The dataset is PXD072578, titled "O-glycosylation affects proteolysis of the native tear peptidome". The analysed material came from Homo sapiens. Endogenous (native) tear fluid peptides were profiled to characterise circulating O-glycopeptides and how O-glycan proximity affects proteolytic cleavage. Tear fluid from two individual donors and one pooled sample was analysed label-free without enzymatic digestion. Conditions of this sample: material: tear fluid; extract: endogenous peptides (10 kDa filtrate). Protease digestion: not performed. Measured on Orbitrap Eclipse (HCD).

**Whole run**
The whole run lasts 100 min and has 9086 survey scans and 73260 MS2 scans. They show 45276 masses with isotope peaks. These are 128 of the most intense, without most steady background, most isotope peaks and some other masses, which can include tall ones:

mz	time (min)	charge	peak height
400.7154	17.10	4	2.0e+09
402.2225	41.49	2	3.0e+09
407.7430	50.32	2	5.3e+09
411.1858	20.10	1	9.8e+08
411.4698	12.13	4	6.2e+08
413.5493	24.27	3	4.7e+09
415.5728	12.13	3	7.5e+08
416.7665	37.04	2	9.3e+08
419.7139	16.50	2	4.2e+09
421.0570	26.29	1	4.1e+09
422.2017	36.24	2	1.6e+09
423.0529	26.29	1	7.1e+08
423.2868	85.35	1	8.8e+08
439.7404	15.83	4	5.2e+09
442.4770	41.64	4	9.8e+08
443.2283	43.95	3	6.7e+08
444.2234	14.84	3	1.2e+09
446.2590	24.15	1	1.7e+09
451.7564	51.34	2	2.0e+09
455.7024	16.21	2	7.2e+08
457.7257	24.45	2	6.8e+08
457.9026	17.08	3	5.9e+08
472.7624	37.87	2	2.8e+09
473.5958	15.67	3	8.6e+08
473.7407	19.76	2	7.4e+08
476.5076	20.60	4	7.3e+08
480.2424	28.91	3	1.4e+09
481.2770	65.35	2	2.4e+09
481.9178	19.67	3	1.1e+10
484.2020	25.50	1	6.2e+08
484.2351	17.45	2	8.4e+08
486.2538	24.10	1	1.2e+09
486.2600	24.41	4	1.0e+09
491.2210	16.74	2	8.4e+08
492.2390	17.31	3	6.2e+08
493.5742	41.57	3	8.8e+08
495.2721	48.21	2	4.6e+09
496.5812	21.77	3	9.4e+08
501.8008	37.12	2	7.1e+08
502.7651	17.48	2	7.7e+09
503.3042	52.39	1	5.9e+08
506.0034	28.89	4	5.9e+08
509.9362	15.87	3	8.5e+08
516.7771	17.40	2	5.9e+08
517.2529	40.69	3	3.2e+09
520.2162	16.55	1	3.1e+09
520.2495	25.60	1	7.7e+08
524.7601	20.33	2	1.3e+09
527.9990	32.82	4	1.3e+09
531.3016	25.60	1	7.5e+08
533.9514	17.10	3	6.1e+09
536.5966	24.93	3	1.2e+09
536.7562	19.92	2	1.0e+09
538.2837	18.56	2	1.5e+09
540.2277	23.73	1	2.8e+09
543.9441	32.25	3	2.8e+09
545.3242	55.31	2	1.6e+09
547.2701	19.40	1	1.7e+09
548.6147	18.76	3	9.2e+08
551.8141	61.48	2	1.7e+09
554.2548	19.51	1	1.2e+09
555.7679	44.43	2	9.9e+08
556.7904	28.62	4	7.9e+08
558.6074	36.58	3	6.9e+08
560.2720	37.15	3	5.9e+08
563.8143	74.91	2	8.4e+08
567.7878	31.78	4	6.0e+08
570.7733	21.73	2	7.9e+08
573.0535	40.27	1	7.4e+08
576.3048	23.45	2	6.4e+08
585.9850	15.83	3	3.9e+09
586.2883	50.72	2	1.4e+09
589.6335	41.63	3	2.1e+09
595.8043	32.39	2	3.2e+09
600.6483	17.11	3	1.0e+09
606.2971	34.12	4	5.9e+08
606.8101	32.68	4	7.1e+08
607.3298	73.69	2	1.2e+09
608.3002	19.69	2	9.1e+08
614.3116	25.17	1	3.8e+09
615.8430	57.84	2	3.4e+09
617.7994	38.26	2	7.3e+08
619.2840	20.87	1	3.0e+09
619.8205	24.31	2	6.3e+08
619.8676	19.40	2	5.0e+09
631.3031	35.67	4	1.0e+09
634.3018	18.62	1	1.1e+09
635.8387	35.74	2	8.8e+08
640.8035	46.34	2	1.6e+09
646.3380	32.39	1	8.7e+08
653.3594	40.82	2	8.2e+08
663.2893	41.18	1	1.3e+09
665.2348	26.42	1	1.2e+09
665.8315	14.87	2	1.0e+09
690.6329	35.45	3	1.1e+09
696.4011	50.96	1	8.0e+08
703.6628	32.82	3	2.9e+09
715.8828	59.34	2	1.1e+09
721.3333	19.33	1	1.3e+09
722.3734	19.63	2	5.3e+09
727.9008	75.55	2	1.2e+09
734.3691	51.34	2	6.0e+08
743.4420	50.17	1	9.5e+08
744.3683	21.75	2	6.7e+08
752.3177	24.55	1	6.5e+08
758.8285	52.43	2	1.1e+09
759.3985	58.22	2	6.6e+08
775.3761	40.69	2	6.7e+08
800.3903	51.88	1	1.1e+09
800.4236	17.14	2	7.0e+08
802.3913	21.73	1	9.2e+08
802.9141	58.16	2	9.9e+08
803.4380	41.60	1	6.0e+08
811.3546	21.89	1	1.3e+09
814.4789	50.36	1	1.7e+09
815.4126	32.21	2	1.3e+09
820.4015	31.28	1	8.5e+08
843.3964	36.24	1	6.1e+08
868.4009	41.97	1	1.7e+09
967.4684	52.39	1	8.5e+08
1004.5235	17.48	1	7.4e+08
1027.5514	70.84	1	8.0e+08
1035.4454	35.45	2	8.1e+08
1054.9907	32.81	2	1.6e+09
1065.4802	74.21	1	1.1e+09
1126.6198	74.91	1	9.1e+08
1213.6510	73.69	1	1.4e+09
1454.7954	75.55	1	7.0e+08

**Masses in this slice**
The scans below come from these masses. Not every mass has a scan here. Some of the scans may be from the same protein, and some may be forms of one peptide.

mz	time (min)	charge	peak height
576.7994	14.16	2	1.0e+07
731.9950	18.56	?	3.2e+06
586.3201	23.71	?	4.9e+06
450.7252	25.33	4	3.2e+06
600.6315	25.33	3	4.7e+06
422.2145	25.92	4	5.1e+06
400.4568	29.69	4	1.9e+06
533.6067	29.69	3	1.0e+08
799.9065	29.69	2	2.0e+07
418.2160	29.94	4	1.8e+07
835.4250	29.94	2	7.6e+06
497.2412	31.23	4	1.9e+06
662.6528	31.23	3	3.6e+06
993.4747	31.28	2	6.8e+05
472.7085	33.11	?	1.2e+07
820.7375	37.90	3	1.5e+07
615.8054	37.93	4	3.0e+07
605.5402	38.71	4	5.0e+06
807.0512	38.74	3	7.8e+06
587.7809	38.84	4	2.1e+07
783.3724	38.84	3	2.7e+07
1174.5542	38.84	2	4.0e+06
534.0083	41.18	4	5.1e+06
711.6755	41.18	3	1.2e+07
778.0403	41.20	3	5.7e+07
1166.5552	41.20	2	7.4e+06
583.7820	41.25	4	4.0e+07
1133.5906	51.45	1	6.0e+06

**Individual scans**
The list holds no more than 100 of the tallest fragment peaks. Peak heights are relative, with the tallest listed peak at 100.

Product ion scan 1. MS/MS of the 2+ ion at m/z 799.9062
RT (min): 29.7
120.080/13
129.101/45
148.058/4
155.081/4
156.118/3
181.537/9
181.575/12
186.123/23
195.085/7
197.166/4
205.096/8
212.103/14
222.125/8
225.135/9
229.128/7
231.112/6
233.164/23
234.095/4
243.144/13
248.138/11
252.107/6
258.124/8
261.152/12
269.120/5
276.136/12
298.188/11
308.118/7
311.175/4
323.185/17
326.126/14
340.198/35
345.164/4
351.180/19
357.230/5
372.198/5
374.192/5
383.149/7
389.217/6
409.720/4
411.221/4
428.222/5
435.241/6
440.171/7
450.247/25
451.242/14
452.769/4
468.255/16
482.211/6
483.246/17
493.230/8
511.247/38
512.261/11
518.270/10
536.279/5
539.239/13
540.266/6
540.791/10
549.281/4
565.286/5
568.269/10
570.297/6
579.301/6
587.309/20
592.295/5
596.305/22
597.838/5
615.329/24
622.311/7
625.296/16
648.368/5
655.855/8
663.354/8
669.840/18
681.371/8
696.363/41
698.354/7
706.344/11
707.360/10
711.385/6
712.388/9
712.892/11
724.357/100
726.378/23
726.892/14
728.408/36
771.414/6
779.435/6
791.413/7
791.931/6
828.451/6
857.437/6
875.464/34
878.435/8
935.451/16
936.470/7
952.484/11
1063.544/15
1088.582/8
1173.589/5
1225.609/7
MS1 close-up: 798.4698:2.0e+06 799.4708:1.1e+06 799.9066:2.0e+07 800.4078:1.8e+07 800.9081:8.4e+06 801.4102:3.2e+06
Interpretation: GKGMHGGVPGGKQFIE - very strong
Source protein: Extracellular glycoprotein lacritin (LACRT, Q9GZZ8)
Annotated peaks:
mz,ion
120.080,immonium F
148.058,y1
186.123,b2
212.103,int. PGG
225.135,b3-H2O
243.144,b3
326.126,int. GMH
340.198,int. PGGK
351.180,int. HGGV
374.192,b4
383.149,int. GMHG
389.217,int. QFI
468.255,int. PGGKQ
493.230,b5-H2O
511.247,b5
518.270,y4-H2O
536.279,y4
568.269,b6
587.309,b13-H2O 2+
596.305,b13 2+
615.329,int. PGGKQF
625.296,b7
669.840,b14 2+
696.363,a8
698.354,y14-H2O 2+
706.344,b8-H2O
707.360,y14 2+
724.357,b8
726.378,b15 2+
857.437,y8-H2O
875.464,y8
878.435,b10
935.451,b11
1063.544,b12
1088.582,y11
1173.589,b13-H2O
1225.609,y12

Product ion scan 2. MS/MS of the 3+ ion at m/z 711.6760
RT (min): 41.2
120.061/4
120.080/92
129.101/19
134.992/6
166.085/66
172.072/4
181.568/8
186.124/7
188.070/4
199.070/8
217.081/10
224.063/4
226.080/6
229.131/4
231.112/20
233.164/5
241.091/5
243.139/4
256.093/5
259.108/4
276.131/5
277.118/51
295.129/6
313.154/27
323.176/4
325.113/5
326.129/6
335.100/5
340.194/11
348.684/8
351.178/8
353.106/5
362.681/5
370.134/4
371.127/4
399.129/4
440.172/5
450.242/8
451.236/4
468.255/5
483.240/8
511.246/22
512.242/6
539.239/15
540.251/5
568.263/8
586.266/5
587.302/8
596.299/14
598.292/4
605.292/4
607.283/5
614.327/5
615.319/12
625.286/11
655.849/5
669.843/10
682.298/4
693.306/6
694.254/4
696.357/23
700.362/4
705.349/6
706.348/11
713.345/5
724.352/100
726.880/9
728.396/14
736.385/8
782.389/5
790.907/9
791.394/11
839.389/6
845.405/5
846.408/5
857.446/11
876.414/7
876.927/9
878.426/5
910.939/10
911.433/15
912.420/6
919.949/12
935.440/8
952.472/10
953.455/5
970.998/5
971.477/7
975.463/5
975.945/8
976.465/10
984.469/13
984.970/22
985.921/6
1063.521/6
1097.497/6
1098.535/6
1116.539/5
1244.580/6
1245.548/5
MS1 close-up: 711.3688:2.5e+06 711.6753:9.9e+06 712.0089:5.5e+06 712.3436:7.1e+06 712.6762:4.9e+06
Compared with scan 1, the neutral mass is about 534.21 Da heavier. Shared peaks include that scan's b5, b6, b7, b8, b10, b11, b13 2+ and b14 2+.
Interpretation: GKGMHGGVPGGKQFIENGSEF - very strong
Source protein: Extracellular glycoprotein lacritin (LACRT, Q9GZZ8)
Annotated peaks:
mz,ion
120.080,immonium F
166.085,y1
172.072,int. NG
186.124,b2
199.070,int. SE-H2O
217.081,int. SE
276.131,int. QF
277.118,y2-H2O
295.129,y2
326.129,int. GMH
340.194,int. PGGK
351.178,int. HGGV
362.681,b8 2+
468.255,int. PGGKQ
511.246,b5
568.263,b6
587.302,b13-H2O 2+
596.299,b13 2+
607.283,b7-H2O
615.319,int. PGGKQF
625.286,b7
669.843,b14 2+
696.357,a8
705.349,y13 2+
706.348,b8-H2O
724.352,b8
782.389,b16-NH3 2+
790.907,b16 2+
878.426,b10
910.939,b19-H2O 2+
911.433,b19-NH3 2+
919.949,b19 2+
935.440,b11
975.463,b20-H2O 2+
975.945,b20-NH3 2+
984.469,b20 2+
984.970,b20 2+ isotope

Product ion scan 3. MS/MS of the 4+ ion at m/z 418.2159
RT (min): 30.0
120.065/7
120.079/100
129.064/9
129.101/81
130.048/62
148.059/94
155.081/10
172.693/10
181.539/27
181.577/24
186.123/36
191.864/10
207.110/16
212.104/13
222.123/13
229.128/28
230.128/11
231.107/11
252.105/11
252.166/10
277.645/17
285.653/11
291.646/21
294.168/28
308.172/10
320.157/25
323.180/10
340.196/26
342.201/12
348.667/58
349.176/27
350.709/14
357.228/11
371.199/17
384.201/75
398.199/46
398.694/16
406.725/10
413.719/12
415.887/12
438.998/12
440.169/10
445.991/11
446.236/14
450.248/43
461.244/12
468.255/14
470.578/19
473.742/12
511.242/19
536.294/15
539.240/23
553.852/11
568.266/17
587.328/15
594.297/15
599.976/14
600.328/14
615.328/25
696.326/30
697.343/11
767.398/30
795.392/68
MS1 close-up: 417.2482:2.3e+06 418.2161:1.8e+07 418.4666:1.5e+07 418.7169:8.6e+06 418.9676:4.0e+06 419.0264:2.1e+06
Compared with scan 1, the neutral mass is about 71.04 Da heavier. Recurring here: scan 1's y1. Moved by the same mass: that scan's b7 to 696.326 (b8 here), b8 to 795.392 (b9 here).
Interpretation: AGKGMHGGVPGGKQFIE - strong
Source protein: Extracellular glycoprotein lacritin (LACRT, Q9GZZ8)
Annotated peaks:
mz,ion
120.079,b3-H2O 2+
129.064,b2
130.048,y1-H2O
148.059,y1
212.104,int. PGG
291.646,b6 2+
320.157,b7 2+
340.196,int. PGGK
348.667,b8 2+
398.199,b9 2+
413.719,parent-H2O 4+
468.255,int. PGGKQ
470.578,b15 3+
615.328,int. PGGKQF
696.326,b8
767.398,a9
795.392,b9

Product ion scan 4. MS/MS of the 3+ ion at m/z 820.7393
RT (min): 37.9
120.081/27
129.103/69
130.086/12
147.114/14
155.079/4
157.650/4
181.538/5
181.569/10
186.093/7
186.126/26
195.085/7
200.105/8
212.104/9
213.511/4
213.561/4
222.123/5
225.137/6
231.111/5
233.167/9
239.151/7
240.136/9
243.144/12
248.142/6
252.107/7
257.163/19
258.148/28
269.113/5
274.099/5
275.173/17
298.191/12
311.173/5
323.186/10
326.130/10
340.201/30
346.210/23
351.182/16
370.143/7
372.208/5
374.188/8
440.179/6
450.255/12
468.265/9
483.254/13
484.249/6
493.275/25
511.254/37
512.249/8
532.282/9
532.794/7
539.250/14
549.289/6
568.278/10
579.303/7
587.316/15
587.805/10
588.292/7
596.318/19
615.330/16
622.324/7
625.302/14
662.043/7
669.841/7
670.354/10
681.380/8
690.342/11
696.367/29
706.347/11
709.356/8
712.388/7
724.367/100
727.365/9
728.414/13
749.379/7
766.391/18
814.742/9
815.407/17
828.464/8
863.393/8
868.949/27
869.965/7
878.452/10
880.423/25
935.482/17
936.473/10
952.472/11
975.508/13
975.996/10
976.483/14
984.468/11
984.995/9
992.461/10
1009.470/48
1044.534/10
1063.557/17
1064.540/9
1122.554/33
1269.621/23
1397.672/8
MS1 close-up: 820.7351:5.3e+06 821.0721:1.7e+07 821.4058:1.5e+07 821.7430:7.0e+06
Compared with scan 2, this peptide measures about 327.19 Da heavier. The peaks in common include scan 2's b2, b5, b8, b14 2+ and b20 2+. Moved by the same mass, divided by the ion's charge: that scan's y1 to 493.275 (y4 here), y2 to 622.324 (y5 here), y13 2+ to 868.949 (y16 2+ here).
Interpretation: GKGMHGGVPGGKQFIENGSEFAQK - very strong
Source protein: Extracellular glycoprotein lacritin (LACRT, Q9GZZ8)
Annotated peaks:
mz,ion
120.081,immonium F
129.103,y1-H2O
130.086,y1-NH3
147.114,y1
186.126,b2
200.105,int. AQ
212.104,int. PGG
225.137,b3-H2O
243.144,b3
257.163,y2-H2O
258.148,y2-NH3
275.173,y2
311.173,int. GGVP
326.130,int. GMH
340.201,int. PGGK
346.210,y3
351.182,int. HGGV
374.188,b4
483.254,a5
493.275,y4
511.254,b5
532.282,b12 2+
568.278,b6
587.316,b13-H2O 2+
587.805,b13-NH3 2+
596.318,b13 2+
615.330,int. PGGKQF
622.324,y5
625.302,b7
669.841,b14 2+
690.342,y12-H2O 2+
696.367,a8
706.347,b8-H2O
709.356,y6
724.367,b8
766.391,y7
814.742,parent-H2O 3+
863.393,y8-NH3
868.949,y16 2+
878.452,b10
880.423,y8
975.508,y19 2+
984.468,b20 2+
1009.470,y9
1063.557,b12
1122.554,y10
1269.621,y11
1397.672,y12

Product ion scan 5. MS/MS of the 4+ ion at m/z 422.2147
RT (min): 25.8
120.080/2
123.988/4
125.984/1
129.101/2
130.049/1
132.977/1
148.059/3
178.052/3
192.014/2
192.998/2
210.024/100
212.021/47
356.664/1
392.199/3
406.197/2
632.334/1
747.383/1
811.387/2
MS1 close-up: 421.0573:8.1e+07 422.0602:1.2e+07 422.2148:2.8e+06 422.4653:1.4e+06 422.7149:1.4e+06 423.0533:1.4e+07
Compared with scan 3, the neutral mass is about 16.00 Da heavier. The peaks in common include scan 3's y1. Shifted by that mass, divided by the ion's charge: that scan's b8 2+ to 356.664, b9 to 811.387, b9 2+ to 406.197.
Interpretation: AGKGM(ox)HGGVPGGKQFIE - weak
Source protein: Extracellular glycoprotein lacritin (LACRT, Q9GZZ8), if the peptide is right
Annotated peaks:
mz,ion
120.080,b3-H2O 2+
130.049,y1-H2O
148.059,y1
356.664,b8 2+
406.197,b9 2+
811.387,b9

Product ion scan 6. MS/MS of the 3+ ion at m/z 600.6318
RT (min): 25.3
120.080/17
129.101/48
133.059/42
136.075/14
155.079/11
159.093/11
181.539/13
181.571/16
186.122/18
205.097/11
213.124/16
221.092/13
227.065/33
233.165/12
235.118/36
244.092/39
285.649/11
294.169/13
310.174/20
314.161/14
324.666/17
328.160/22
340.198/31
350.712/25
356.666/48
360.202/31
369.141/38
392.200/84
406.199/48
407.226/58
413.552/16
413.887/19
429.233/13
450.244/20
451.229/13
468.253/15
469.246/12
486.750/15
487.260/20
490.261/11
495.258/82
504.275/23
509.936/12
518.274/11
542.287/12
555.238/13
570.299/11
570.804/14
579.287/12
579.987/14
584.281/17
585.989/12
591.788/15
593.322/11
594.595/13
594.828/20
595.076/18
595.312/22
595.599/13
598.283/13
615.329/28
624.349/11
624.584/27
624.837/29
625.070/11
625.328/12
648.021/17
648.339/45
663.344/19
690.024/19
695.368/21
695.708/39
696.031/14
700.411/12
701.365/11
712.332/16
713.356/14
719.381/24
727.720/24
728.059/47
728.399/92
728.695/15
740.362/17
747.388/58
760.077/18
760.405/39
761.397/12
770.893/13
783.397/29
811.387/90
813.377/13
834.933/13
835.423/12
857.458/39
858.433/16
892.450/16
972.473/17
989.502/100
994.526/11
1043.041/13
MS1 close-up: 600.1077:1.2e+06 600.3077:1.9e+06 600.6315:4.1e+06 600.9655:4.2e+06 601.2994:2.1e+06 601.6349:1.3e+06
Interpretation: AGKGM(ox)HGGVPGGKQFIEN - strong
Source protein: Extracellular glycoprotein lacritin (LACRT, Q9GZZ8)
Annotated peaks:
mz,ion
120.080,b3-H2O 2+
133.059,y1
244.092,y2-H2O
340.198,int. PGGK
356.666,b8 2+
406.199,b9 2+
468.253,int. PGGKQ
486.750,y9-NH3 2+
495.258,y9 2+
598.283,b6
615.329,int. PGGKQF
712.332,b8
713.356,b15 2+
747.388,b9-CH4SO
760.405,y6-H2O
783.397,a9
811.387,b9
835.423,y7
892.450,y8
972.473,y9-NH3
989.502,y9

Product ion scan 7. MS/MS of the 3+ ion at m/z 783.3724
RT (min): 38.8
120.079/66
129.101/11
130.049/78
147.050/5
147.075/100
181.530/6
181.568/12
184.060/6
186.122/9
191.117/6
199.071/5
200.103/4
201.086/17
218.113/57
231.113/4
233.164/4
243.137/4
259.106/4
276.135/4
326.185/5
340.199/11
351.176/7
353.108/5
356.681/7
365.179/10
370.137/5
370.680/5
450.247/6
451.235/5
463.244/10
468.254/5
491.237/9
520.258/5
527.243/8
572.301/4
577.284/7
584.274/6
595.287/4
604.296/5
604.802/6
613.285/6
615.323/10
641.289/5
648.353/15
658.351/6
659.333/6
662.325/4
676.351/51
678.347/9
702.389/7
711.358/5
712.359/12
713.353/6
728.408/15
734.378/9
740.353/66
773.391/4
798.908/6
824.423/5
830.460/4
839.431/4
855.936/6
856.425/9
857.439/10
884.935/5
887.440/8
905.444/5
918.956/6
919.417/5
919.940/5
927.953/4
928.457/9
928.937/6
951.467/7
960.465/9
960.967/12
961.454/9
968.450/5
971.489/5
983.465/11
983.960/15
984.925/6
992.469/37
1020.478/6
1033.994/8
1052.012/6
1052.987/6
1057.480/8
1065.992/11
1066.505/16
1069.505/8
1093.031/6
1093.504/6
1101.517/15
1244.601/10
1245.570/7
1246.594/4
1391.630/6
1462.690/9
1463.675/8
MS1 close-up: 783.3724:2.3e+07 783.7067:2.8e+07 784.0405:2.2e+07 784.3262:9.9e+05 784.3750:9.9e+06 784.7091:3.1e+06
Interpretation: GKGM(ox)HGGVPGGKQFIENGSEFAQ - very strong
Source protein: Extracellular glycoprotein lacritin (LACRT, Q9GZZ8)
Annotated peaks:
mz,ion
120.079,immonium F
130.049,y1-NH3
147.075,y1
186.122,b2
200.103,y2-H2O
201.086,y2-NH3
218.113,y2
276.135,int. QF
340.199,int. PGGK
351.176,int. HGGV
365.179,y3
370.680,b8 2+
468.254,int. PGGKQ
520.258,b6-CH4SO
527.243,b5
577.284,b7-CH4SO
595.287,b13-H2O 2+
604.296,b13 2+
604.802,b13 2+ isotope
613.285,a7
615.323,int. PGGKQF
641.289,b7
676.351,b8-CH4SO
712.359,a8
734.378,b15 2+
740.353,b8
798.908,b16 2+
855.936,b17 2+
887.440,b11-CH4SO
918.956,b19-H2O 2+
927.953,b19 2+
928.457,b19 2+ isotope
983.465,b20-H2O 2+
983.960,b20-NH3 2+
992.469,b20 2+
1057.480,b21-NH3 2+
1065.992,b21 2+
1093.031,b22-NH3 2+
1101.517,b22 2+

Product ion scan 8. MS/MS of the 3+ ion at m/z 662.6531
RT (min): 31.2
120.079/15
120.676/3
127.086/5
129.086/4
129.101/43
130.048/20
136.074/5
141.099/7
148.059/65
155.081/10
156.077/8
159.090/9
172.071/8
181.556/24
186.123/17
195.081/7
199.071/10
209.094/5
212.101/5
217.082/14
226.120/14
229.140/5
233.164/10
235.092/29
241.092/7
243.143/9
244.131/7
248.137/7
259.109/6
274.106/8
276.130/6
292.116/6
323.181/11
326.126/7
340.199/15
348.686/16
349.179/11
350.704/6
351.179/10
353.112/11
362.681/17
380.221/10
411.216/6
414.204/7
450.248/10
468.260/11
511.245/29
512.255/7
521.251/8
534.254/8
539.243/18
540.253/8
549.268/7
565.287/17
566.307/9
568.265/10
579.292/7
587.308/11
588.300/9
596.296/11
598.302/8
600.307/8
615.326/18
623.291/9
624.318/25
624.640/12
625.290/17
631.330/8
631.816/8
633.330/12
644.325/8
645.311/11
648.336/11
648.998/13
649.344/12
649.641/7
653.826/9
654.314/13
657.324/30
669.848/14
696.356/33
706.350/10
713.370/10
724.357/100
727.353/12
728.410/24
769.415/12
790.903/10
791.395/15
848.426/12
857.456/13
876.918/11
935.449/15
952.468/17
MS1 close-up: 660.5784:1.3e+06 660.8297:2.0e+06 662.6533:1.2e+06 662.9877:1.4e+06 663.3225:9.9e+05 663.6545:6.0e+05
Relative to scan 2, the neutral mass is about 147.07 Da lighter. The peaks in common include that scan's b6, b7, b8, b8 2+, b11, b13 2+, b14 2+ and b16 2+. Shifted by that mass, divided by the ion's charge: that scan's y2 to 148.059 (y1 here), y13 2+ to 631.816 (y12 2+ here).
Interpretation: GKGMHGGVPGGKQFIENGSE - very strong
Source protein: Extracellular glycoprotein lacritin (LACRT, Q9GZZ8)
Annotated peaks:
mz,ion
120.079,immonium F
130.048,y1-H2O
148.059,y1
186.123,b2
212.101,int. PGG
217.082,y2-H2O
226.120,b3-NH3
235.092,y2
243.143,b3
274.106,y3-H2O
292.116,y3
326.126,int. GMH
340.199,int. PGGK
351.179,int. HGGV
362.681,b8 2+
411.216,b9 2+
511.245,b5
568.265,b6
587.308,b13-H2O 2+
596.296,b13 2+
615.326,int. PGGKQF
623.291,y12-NH3 2+
625.290,b7
631.816,y12 2+
669.848,b14 2+
696.356,a8
706.350,b8-H2O
724.357,b8
790.903,b16 2+
935.449,b11

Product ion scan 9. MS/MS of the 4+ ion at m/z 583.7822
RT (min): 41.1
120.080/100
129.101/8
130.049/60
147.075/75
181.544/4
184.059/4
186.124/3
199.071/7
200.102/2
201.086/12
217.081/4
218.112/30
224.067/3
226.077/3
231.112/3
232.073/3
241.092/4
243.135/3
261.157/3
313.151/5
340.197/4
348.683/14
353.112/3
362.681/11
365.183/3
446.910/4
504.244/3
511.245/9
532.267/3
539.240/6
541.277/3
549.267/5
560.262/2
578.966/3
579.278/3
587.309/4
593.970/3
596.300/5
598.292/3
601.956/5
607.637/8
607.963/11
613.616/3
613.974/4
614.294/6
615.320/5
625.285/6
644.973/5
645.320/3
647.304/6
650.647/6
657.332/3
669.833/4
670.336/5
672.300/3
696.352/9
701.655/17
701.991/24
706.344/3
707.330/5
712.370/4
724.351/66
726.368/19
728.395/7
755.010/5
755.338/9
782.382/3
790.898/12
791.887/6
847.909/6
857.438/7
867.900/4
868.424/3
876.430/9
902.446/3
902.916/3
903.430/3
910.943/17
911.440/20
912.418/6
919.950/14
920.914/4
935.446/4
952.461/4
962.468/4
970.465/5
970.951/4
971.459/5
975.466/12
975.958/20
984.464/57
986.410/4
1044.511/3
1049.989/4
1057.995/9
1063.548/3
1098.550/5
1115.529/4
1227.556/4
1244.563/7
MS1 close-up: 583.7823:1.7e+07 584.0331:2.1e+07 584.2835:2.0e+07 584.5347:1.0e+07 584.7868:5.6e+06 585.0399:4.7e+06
Against scan 7, this peptide measures about 16.00 Da lighter. Recurring here: that scan's b2, y1, y2 and y3. Shifted by that mass, divided by the ion's charge: that scan's b5 to 511.245, b7 to 625.285, b8 to 724.351, b8 2+ to 362.681, b13 2+ to 596.300.
Interpretation: GKGMHGGVPGGKQFIENGSEFAQ - very strong
Source protein: Extracellular glycoprotein lacritin (LACRT, Q9GZZ8)
Annotated peaks:
mz,ion
120.080,immonium F
130.049,y1-NH3
147.075,y1
186.124,b2
199.071,int. SE-H2O
200.102,y2-H2O
201.086,y2-NH3
217.081,int. SE
218.112,y2
261.157,int. FI
313.151,b7 2+
340.197,int. PGGK
362.681,b8 2+
365.183,y3
504.244,int. FIEN
511.245,b5
532.267,b12 2+
579.278,parent-H2O 4+
587.309,b13-H2O 2+
596.300,b13 2+
615.320,int. PGGKQF
625.285,b7
669.833,b14 2+
670.336,b14 2+ isotope
696.352,a8
706.344,b8-H2O
707.330,b8-NH3
724.351,b8
726.368,b15 2+
782.382,b16-NH3 2+
790.898,b16 2+
847.909,b17 2+
867.900,b18-NH3 2+
876.430,b18 2+
902.446,y18-H2O 2+
902.916,y18-NH3 2+
910.943,b19-H2O 2+
911.440,y18 2+
919.950,b19 2+
935.446,b11
970.951,y19-H2O 2+
971.459,y19-NH3 2+
975.466,b20-H2O 2+
975.958,b20-NH3 2+
984.464,b20 2+
1057.995,b21 2+
1063.548,b12

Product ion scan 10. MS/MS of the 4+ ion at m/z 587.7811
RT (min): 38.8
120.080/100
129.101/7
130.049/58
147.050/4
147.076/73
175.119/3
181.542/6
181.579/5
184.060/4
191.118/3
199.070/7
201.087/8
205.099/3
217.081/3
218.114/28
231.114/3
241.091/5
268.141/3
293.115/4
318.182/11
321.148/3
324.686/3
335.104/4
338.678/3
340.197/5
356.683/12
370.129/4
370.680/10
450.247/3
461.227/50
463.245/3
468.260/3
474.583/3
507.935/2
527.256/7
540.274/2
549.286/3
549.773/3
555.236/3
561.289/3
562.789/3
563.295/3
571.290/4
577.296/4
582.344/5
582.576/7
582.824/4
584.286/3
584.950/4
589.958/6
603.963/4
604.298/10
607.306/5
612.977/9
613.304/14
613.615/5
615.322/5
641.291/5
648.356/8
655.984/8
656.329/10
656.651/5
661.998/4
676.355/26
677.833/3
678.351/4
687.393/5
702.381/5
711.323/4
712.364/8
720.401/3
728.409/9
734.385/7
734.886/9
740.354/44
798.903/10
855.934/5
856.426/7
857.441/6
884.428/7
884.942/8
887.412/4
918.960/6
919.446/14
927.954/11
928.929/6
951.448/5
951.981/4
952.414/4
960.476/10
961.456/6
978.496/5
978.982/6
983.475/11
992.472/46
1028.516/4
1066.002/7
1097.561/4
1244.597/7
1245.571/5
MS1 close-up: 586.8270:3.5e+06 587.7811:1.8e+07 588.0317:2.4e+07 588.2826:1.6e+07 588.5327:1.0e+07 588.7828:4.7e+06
Same neutral mass as scan 7, in a different charge state and at about the same time. The peaks in common include that scan's b15 2+, b16 2+, b17 2+, b19 2+, b20 2+, b21 2+, y1 and y2.
Interpretation: GKGM(ox)HGGVPGGKQFIENGSEFAQ - very strong
Source protein: Extracellular glycoprotein lacritin (LACRT, Q9GZZ8)
Annotated peaks:
mz,ion
120.080,immonium F
130.049,y1-NH3
147.076,y1
199.070,int. SE-H2O
201.087,y2-NH3
217.081,int. SE
218.114,y2
321.148,b7 2+
340.197,int. PGGK
370.680,b8 2+
463.245,b5-CH4SO
468.260,int. PGGKQ
540.274,b12 2+
589.958,b18 3+
604.298,b13 2+
615.322,int. PGGKQF
641.291,b7
676.355,b8-CH4SO
677.833,b14 2+
734.385,b15 2+
734.886,b15 2+ isotope
740.354,b8
798.903,b16 2+
855.934,b17 2+
884.428,b18 2+
918.960,b19-H2O 2+
919.446,b19-NH3 2+
927.954,b19 2+
951.448,b11
983.475,b20-H2O 2+
992.472,b20 2+
1066.002,b21 2+

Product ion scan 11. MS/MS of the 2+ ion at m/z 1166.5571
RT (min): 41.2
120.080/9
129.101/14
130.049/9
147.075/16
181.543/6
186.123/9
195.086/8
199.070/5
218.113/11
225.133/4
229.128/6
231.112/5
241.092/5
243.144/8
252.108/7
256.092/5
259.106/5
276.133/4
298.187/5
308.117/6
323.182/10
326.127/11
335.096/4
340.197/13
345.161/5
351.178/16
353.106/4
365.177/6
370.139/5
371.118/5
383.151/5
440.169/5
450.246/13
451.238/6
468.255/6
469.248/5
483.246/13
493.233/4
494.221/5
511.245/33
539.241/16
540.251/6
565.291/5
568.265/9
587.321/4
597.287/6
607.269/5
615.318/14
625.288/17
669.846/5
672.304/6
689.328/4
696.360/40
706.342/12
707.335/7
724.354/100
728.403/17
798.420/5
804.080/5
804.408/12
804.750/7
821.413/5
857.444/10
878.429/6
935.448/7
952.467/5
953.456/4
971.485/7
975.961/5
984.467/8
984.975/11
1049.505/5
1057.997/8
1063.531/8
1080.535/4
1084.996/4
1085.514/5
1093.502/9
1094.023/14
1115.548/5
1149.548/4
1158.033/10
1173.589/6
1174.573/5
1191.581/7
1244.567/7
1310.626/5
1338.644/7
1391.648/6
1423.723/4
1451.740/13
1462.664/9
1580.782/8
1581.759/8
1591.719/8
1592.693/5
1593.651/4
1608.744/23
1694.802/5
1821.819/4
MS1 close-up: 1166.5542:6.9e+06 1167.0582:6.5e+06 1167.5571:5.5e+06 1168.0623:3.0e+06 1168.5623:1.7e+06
The same neutral mass as scan 9, at another charge and at about the same time. Recurring here: scan 9's b11, b12, b14 2+, b20 2+, b21 2+, y1, y2 and y3.
Interpretation: GKGMHGGVPGGKQFIENGSEFAQ - very strong
Source protein: Extracellular glycoprotein lacritin (LACRT, Q9GZZ8)
Annotated peaks:
mz,ion
120.080,immonium F
130.049,y1-NH3
147.075,y1
186.123,b2
195.086,int. HG
218.113,y2
225.133,b3-H2O
243.144,b3
252.108,int. HGG
276.133,int. QF
326.127,int. GMH
340.197,int. PGGK
351.178,int. HGGV
365.177,y3
468.255,int. PGGKQ
483.246,a5
493.233,b5-H2O
494.221,y4
511.245,b5
568.265,b6
597.287,a7
607.269,b7-H2O
615.318,int. PGGKQF
625.288,b7
669.846,b14 2+
696.360,a8
706.342,b8-H2O
707.335,b8-NH3
724.354,b8
821.413,b9
878.429,b10
935.448,b11
975.961,b20-NH3 2+
984.467,b20 2+
984.975,b20 2+ isotope
1049.505,b21-NH3 2+
1057.997,b21 2+
1063.531,b12
1084.996,b22-NH3 2+
1093.502,b22 2+
1158.033,parent-NH3 2+
1173.589,b13-H2O
1174.573,b13-NH3
1191.581,b13
1338.644,b14
1451.740,b15
1580.782,b16
1591.719,y15-NH3
1608.744,y15
1694.802,b17

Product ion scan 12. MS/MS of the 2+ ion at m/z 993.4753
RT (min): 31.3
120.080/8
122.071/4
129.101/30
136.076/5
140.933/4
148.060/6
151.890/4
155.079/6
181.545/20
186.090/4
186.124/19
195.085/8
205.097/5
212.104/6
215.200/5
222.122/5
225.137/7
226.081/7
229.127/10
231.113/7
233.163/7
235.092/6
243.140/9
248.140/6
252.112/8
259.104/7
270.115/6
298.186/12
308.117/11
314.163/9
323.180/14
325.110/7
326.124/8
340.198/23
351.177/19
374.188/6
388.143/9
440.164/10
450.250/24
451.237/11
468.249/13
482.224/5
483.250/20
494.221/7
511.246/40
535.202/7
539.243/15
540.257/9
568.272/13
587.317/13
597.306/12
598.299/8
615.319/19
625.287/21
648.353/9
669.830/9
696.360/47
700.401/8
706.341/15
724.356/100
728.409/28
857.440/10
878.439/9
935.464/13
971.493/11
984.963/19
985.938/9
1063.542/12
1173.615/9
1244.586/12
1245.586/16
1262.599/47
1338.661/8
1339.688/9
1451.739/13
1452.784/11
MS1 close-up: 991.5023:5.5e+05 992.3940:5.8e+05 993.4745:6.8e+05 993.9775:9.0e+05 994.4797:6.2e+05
The same neutral mass as scan 8, in a different charge state and at about the same time. The peaks in common include that scan's b3, b5, b6, b7, b8, b11, y1 and y2.
Interpretation: GKGMHGGVPGGKQFIENGSE - very strong
Source protein: Extracellular glycoprotein lacritin (LACRT, Q9GZZ8)
Annotated peaks:
mz,ion
120.080,immonium F
148.060,y1
186.124,b2
212.104,int. PGG
225.137,b3-H2O
235.092,y2
243.140,b3
259.104,int. NGS
340.198,int. PGGK
351.177,int. HGGV
374.188,b4
388.143,y4-H2O
483.250,a5
494.221,b5-NH3
511.246,b5
535.202,y5
568.272,b6
625.287,b7
669.830,b14 2+
696.360,a8
706.341,b8-H2O
724.356,b8
878.439,b10
935.464,b11
984.963,parent-NH3 2+
1063.542,b12
1173.615,b13-H2O
1244.586,y12-H2O
1245.586,y12-NH3
1262.599,y12
1338.661,b14
1451.739,b15

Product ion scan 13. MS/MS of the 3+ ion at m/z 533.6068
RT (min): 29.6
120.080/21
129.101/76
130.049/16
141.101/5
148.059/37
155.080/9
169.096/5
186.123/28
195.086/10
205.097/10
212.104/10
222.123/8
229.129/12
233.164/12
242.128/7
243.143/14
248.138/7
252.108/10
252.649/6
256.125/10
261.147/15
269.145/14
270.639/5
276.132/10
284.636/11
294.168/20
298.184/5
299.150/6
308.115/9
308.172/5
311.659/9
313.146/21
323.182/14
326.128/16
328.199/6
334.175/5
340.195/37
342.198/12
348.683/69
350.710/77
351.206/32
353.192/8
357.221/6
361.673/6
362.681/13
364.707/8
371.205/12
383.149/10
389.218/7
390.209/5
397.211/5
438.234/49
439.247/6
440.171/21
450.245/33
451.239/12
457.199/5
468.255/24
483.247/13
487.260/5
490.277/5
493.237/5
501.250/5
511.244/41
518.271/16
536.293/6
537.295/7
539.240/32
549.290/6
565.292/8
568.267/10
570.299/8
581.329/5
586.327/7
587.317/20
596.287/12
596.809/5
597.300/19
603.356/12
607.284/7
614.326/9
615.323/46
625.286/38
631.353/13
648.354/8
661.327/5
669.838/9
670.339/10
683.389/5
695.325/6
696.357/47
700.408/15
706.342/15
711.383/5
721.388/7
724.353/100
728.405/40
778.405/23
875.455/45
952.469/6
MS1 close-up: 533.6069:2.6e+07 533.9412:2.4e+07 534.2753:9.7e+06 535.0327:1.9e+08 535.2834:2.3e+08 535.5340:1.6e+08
The same neutral mass as scan 1, at another charge and at about the same time. The peaks in common include that scan's b3, b5, b6, b7, b8, b14 2+, y1 and y8.
Interpretation: GKGMHGGVPGGKQFIE - very strong
Source protein: Extracellular glycoprotein lacritin (LACRT, Q9GZZ8)
Annotated peaks:
mz,ion
120.080,immonium F
130.049,y1-H2O
148.059,y1
169.096,b2-NH3
186.123,b2
212.104,int. PGG
243.143,b3
252.108,int. HGG
256.125,b5 2+
261.147,y2
284.636,b6 2+
313.146,b7 2+
326.128,int. GMH
340.195,int. PGGK
362.681,b8 2+
371.205,int. GGKQ
383.149,int. GMHG
389.218,int. QFI
438.234,y8 2+
468.255,int. PGGKQ
483.247,a5
493.237,b5-H2O
511.244,b5
568.267,b6
607.284,b7-H2O
615.323,int. PGGKQF
625.286,b7
661.327,b14-NH3 2+
669.838,b14 2+
670.339,b14 2+ isotope
696.357,a8
706.342,b8-H2O
721.388,y6
724.353,b8
778.405,y7
875.455,y8

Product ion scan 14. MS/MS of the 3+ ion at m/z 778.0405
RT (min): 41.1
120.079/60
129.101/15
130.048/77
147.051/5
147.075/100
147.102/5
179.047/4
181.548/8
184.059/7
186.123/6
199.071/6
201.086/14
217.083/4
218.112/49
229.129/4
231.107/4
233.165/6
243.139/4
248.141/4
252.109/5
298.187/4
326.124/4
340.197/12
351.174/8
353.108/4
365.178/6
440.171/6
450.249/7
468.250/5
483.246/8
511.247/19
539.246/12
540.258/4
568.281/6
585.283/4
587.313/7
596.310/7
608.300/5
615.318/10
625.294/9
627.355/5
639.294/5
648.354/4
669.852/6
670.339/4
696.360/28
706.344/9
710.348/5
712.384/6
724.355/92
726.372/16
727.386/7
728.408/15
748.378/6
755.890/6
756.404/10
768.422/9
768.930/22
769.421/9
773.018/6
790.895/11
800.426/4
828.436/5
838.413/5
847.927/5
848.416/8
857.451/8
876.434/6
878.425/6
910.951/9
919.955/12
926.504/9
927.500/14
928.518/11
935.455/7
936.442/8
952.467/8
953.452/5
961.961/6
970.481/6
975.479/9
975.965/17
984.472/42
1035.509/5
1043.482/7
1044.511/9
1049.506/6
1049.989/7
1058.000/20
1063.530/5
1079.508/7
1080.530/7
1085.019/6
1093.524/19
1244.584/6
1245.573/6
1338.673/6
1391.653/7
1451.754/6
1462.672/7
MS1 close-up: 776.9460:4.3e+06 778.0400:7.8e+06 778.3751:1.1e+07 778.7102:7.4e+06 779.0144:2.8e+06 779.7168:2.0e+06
The same neutral mass as scan 9, at another charge and at about the same time. Shared peaks include scan 9's b17 2+, b18 2+, b19 2+, b20 2+, b21 2+, y1, y2 and y3.
Interpretation: GKGMHGGVPGGKQFIENGSEFAQ - very strong
Source protein: Extracellular glycoprotein lacritin (LACRT, Q9GZZ8)
Annotated peaks:
mz,ion
120.079,immonium F
130.048,y1-NH3
147.075,y1
186.123,b2
199.071,int. SE-H2O
201.086,y2-NH3
217.083,int. SE
218.112,y2
252.109,int. HGG
340.197,int. PGGK
351.174,int. HGGV
365.178,y3
483.246,a5
511.247,b5
596.310,b13 2+
625.294,b7
669.852,b14 2+
696.360,a8
706.344,b8-H2O
724.355,b8
726.372,b15 2+
790.895,b16 2+
847.927,b17 2+
876.434,b18 2+
878.425,b10
910.951,b19-H2O 2+
919.955,b19 2+
935.455,b11
975.479,b20-H2O 2+
975.965,b20-NH3 2+
984.472,b20 2+
1049.506,b21-NH3 2+
1058.000,b21 2+
1063.530,b12
1085.019,b22-NH3 2+
1093.524,b22 2+
1338.673,b14
1451.754,b15

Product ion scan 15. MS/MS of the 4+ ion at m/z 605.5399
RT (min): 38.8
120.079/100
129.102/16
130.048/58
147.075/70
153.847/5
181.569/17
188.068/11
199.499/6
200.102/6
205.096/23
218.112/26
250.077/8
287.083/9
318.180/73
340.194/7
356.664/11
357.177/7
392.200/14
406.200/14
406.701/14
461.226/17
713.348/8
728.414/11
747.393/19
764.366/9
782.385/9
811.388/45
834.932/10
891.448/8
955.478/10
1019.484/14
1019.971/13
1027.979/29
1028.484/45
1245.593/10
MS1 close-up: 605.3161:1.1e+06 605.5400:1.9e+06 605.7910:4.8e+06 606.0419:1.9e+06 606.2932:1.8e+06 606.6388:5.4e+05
Compared with scan 7, the neutral mass is about 71.04 Da heavier. The peaks in common include scan 7's y1 and y2. Shifted by that mass, divided by the ion's charge: scan 7's b8 to 811.388 (b9 here), b8 2+ to 406.200 (b9 2+ here), b17 2+ to 891.448 (b18 2+ here), b20 2+ to 1027.979 (b21 2+ here).
Interpretation: AGKGM(ox)HGGVPGGKQFIENGSEFAQ - strong
Source protein: Extracellular glycoprotein lacritin (LACRT, Q9GZZ8)
Annotated peaks:
mz,ion
120.079,b3-H2O 2+
130.048,y1-NH3
147.075,y1
200.102,y2-H2O
218.112,y2
356.664,b8 2+
357.177,int. IEN
406.200,b9 2+
406.701,b9 2+ isotope
461.226,b5
713.348,b15 2+
747.393,b9-CH4SO
764.366,y22 3+
811.388,b9
891.448,b18 2+
1019.484,b21-NH3 2+
1027.979,b21 2+
1028.484,b21 2+ isotope

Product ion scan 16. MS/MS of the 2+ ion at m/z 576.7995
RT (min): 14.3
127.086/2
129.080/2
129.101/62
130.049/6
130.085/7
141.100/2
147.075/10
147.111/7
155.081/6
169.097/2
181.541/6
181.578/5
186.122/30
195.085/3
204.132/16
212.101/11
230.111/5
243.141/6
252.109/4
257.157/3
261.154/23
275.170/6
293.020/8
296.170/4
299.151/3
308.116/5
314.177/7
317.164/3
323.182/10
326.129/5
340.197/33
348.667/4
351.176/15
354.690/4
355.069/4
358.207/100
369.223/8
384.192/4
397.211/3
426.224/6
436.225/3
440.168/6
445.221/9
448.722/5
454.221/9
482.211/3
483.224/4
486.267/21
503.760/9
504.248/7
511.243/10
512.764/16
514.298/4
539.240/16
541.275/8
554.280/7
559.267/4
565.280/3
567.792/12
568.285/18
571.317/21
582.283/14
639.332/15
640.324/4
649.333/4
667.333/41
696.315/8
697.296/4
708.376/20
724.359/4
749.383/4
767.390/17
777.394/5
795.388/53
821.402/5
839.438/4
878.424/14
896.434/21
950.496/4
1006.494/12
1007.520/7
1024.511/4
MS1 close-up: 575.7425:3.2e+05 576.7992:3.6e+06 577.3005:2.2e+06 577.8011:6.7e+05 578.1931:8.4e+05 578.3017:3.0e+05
Against scan 3, this peptide measures about 517.25 Da lighter. Recurring here: scan 3's b8, b8 2+ and b9.
Interpretation: AGKGMHGGVPGGK - very strong
Source protein: Extracellular glycoprotein lacritin (LACRT, Q9GZZ8)
Annotated peaks:
mz,ion
127.086,int. PG-CO
129.101,y1-H2O
130.085,y1-NH3
147.111,y1
155.081,int. PG
186.122,y2-H2O
195.085,int. HG
204.132,y2
212.101,int. PGG
252.109,int. HGG
257.157,b3
261.154,y3
296.170,b4-H2O
314.177,b4
317.164,int. KGM
326.129,int. GMH
340.197,y4-H2O
348.667,b8 2+
351.176,int. HGGV
354.690,y8 2+
358.207,y4
445.221,b5
448.722,y10 2+
454.221,int. KGMH
504.248,y11-NH3 2+
512.764,y11 2+
514.298,y6
541.275,y12 2+
554.280,y7-NH3
567.792,parent-H2O 2+
568.285,parent-NH3 2+
571.317,y7
582.283,b6
696.315,b8
708.376,y8
767.390,a9
777.394,b9-H2O
795.388,b9
896.434,y10
1006.494,b12
1007.520,y11-NH3
1024.511,y11

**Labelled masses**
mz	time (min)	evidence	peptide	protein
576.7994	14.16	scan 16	AGKGMHGGVPGGK	LACRT
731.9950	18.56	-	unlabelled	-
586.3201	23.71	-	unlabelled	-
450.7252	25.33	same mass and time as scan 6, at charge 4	AGKGM(ox)HGGVPGGKQFIEN	LACRT
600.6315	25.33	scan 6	AGKGM(ox)HGGVPGGKQFIEN	LACRT
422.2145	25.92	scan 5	AGKGM(ox)HGGVPGGKQFIE (uncertain)	LACRT, if the peptide is right
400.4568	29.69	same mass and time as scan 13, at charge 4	GKGMHGGVPGGKQFIE	LACRT
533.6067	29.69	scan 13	GKGMHGGVPGGKQFIE	LACRT
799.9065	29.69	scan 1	GKGMHGGVPGGKQFIE	LACRT
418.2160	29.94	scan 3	AGKGMHGGVPGGKQFIE	LACRT
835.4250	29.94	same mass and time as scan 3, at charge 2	AGKGMHGGVPGGKQFIE	LACRT
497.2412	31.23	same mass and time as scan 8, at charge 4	GKGMHGGVPGGKQFIENGSE	LACRT
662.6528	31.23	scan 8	GKGMHGGVPGGKQFIENGSE	LACRT
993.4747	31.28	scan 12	GKGMHGGVPGGKQFIENGSE	LACRT
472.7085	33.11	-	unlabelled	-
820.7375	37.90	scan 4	GKGMHGGVPGGKQFIENGSEFAQK	LACRT
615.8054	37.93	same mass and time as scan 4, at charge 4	GKGMHGGVPGGKQFIENGSEFAQK	LACRT
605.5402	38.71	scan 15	AGKGM(ox)HGGVPGGKQFIENGSEFAQ	LACRT
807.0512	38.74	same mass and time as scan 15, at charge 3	AGKGM(ox)HGGVPGGKQFIENGSEFAQ	LACRT
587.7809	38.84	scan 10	GKGM(ox)HGGVPGGKQFIENGSEFAQ	LACRT
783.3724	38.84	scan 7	GKGM(ox)HGGVPGGKQFIENGSEFAQ	LACRT
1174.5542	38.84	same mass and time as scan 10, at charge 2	GKGM(ox)HGGVPGGKQFIENGSEFAQ	LACRT
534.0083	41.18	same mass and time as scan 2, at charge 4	GKGMHGGVPGGKQFIENGSEF	LACRT
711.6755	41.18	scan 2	GKGMHGGVPGGKQFIENGSEF	LACRT
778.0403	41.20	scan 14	GKGMHGGVPGGKQFIENGSEFAQ	LACRT
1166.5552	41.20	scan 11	GKGMHGGVPGGKQFIENGSEFAQ	LACRT
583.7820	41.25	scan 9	GKGMHGGVPGGKQFIENGSEFAQ	LACRT
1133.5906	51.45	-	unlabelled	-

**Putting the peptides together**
- Scans 1, 2, 3, 4, 6, 7, 8, 9, 10, 11, 12, 13, 14, 15 and 16: 9 peptides of Extracellular glycoprotein lacritin (LACRT, Q9GZZ8). These scans cover residues 102-126 of its 138 residues. Scan 5 may belong here too.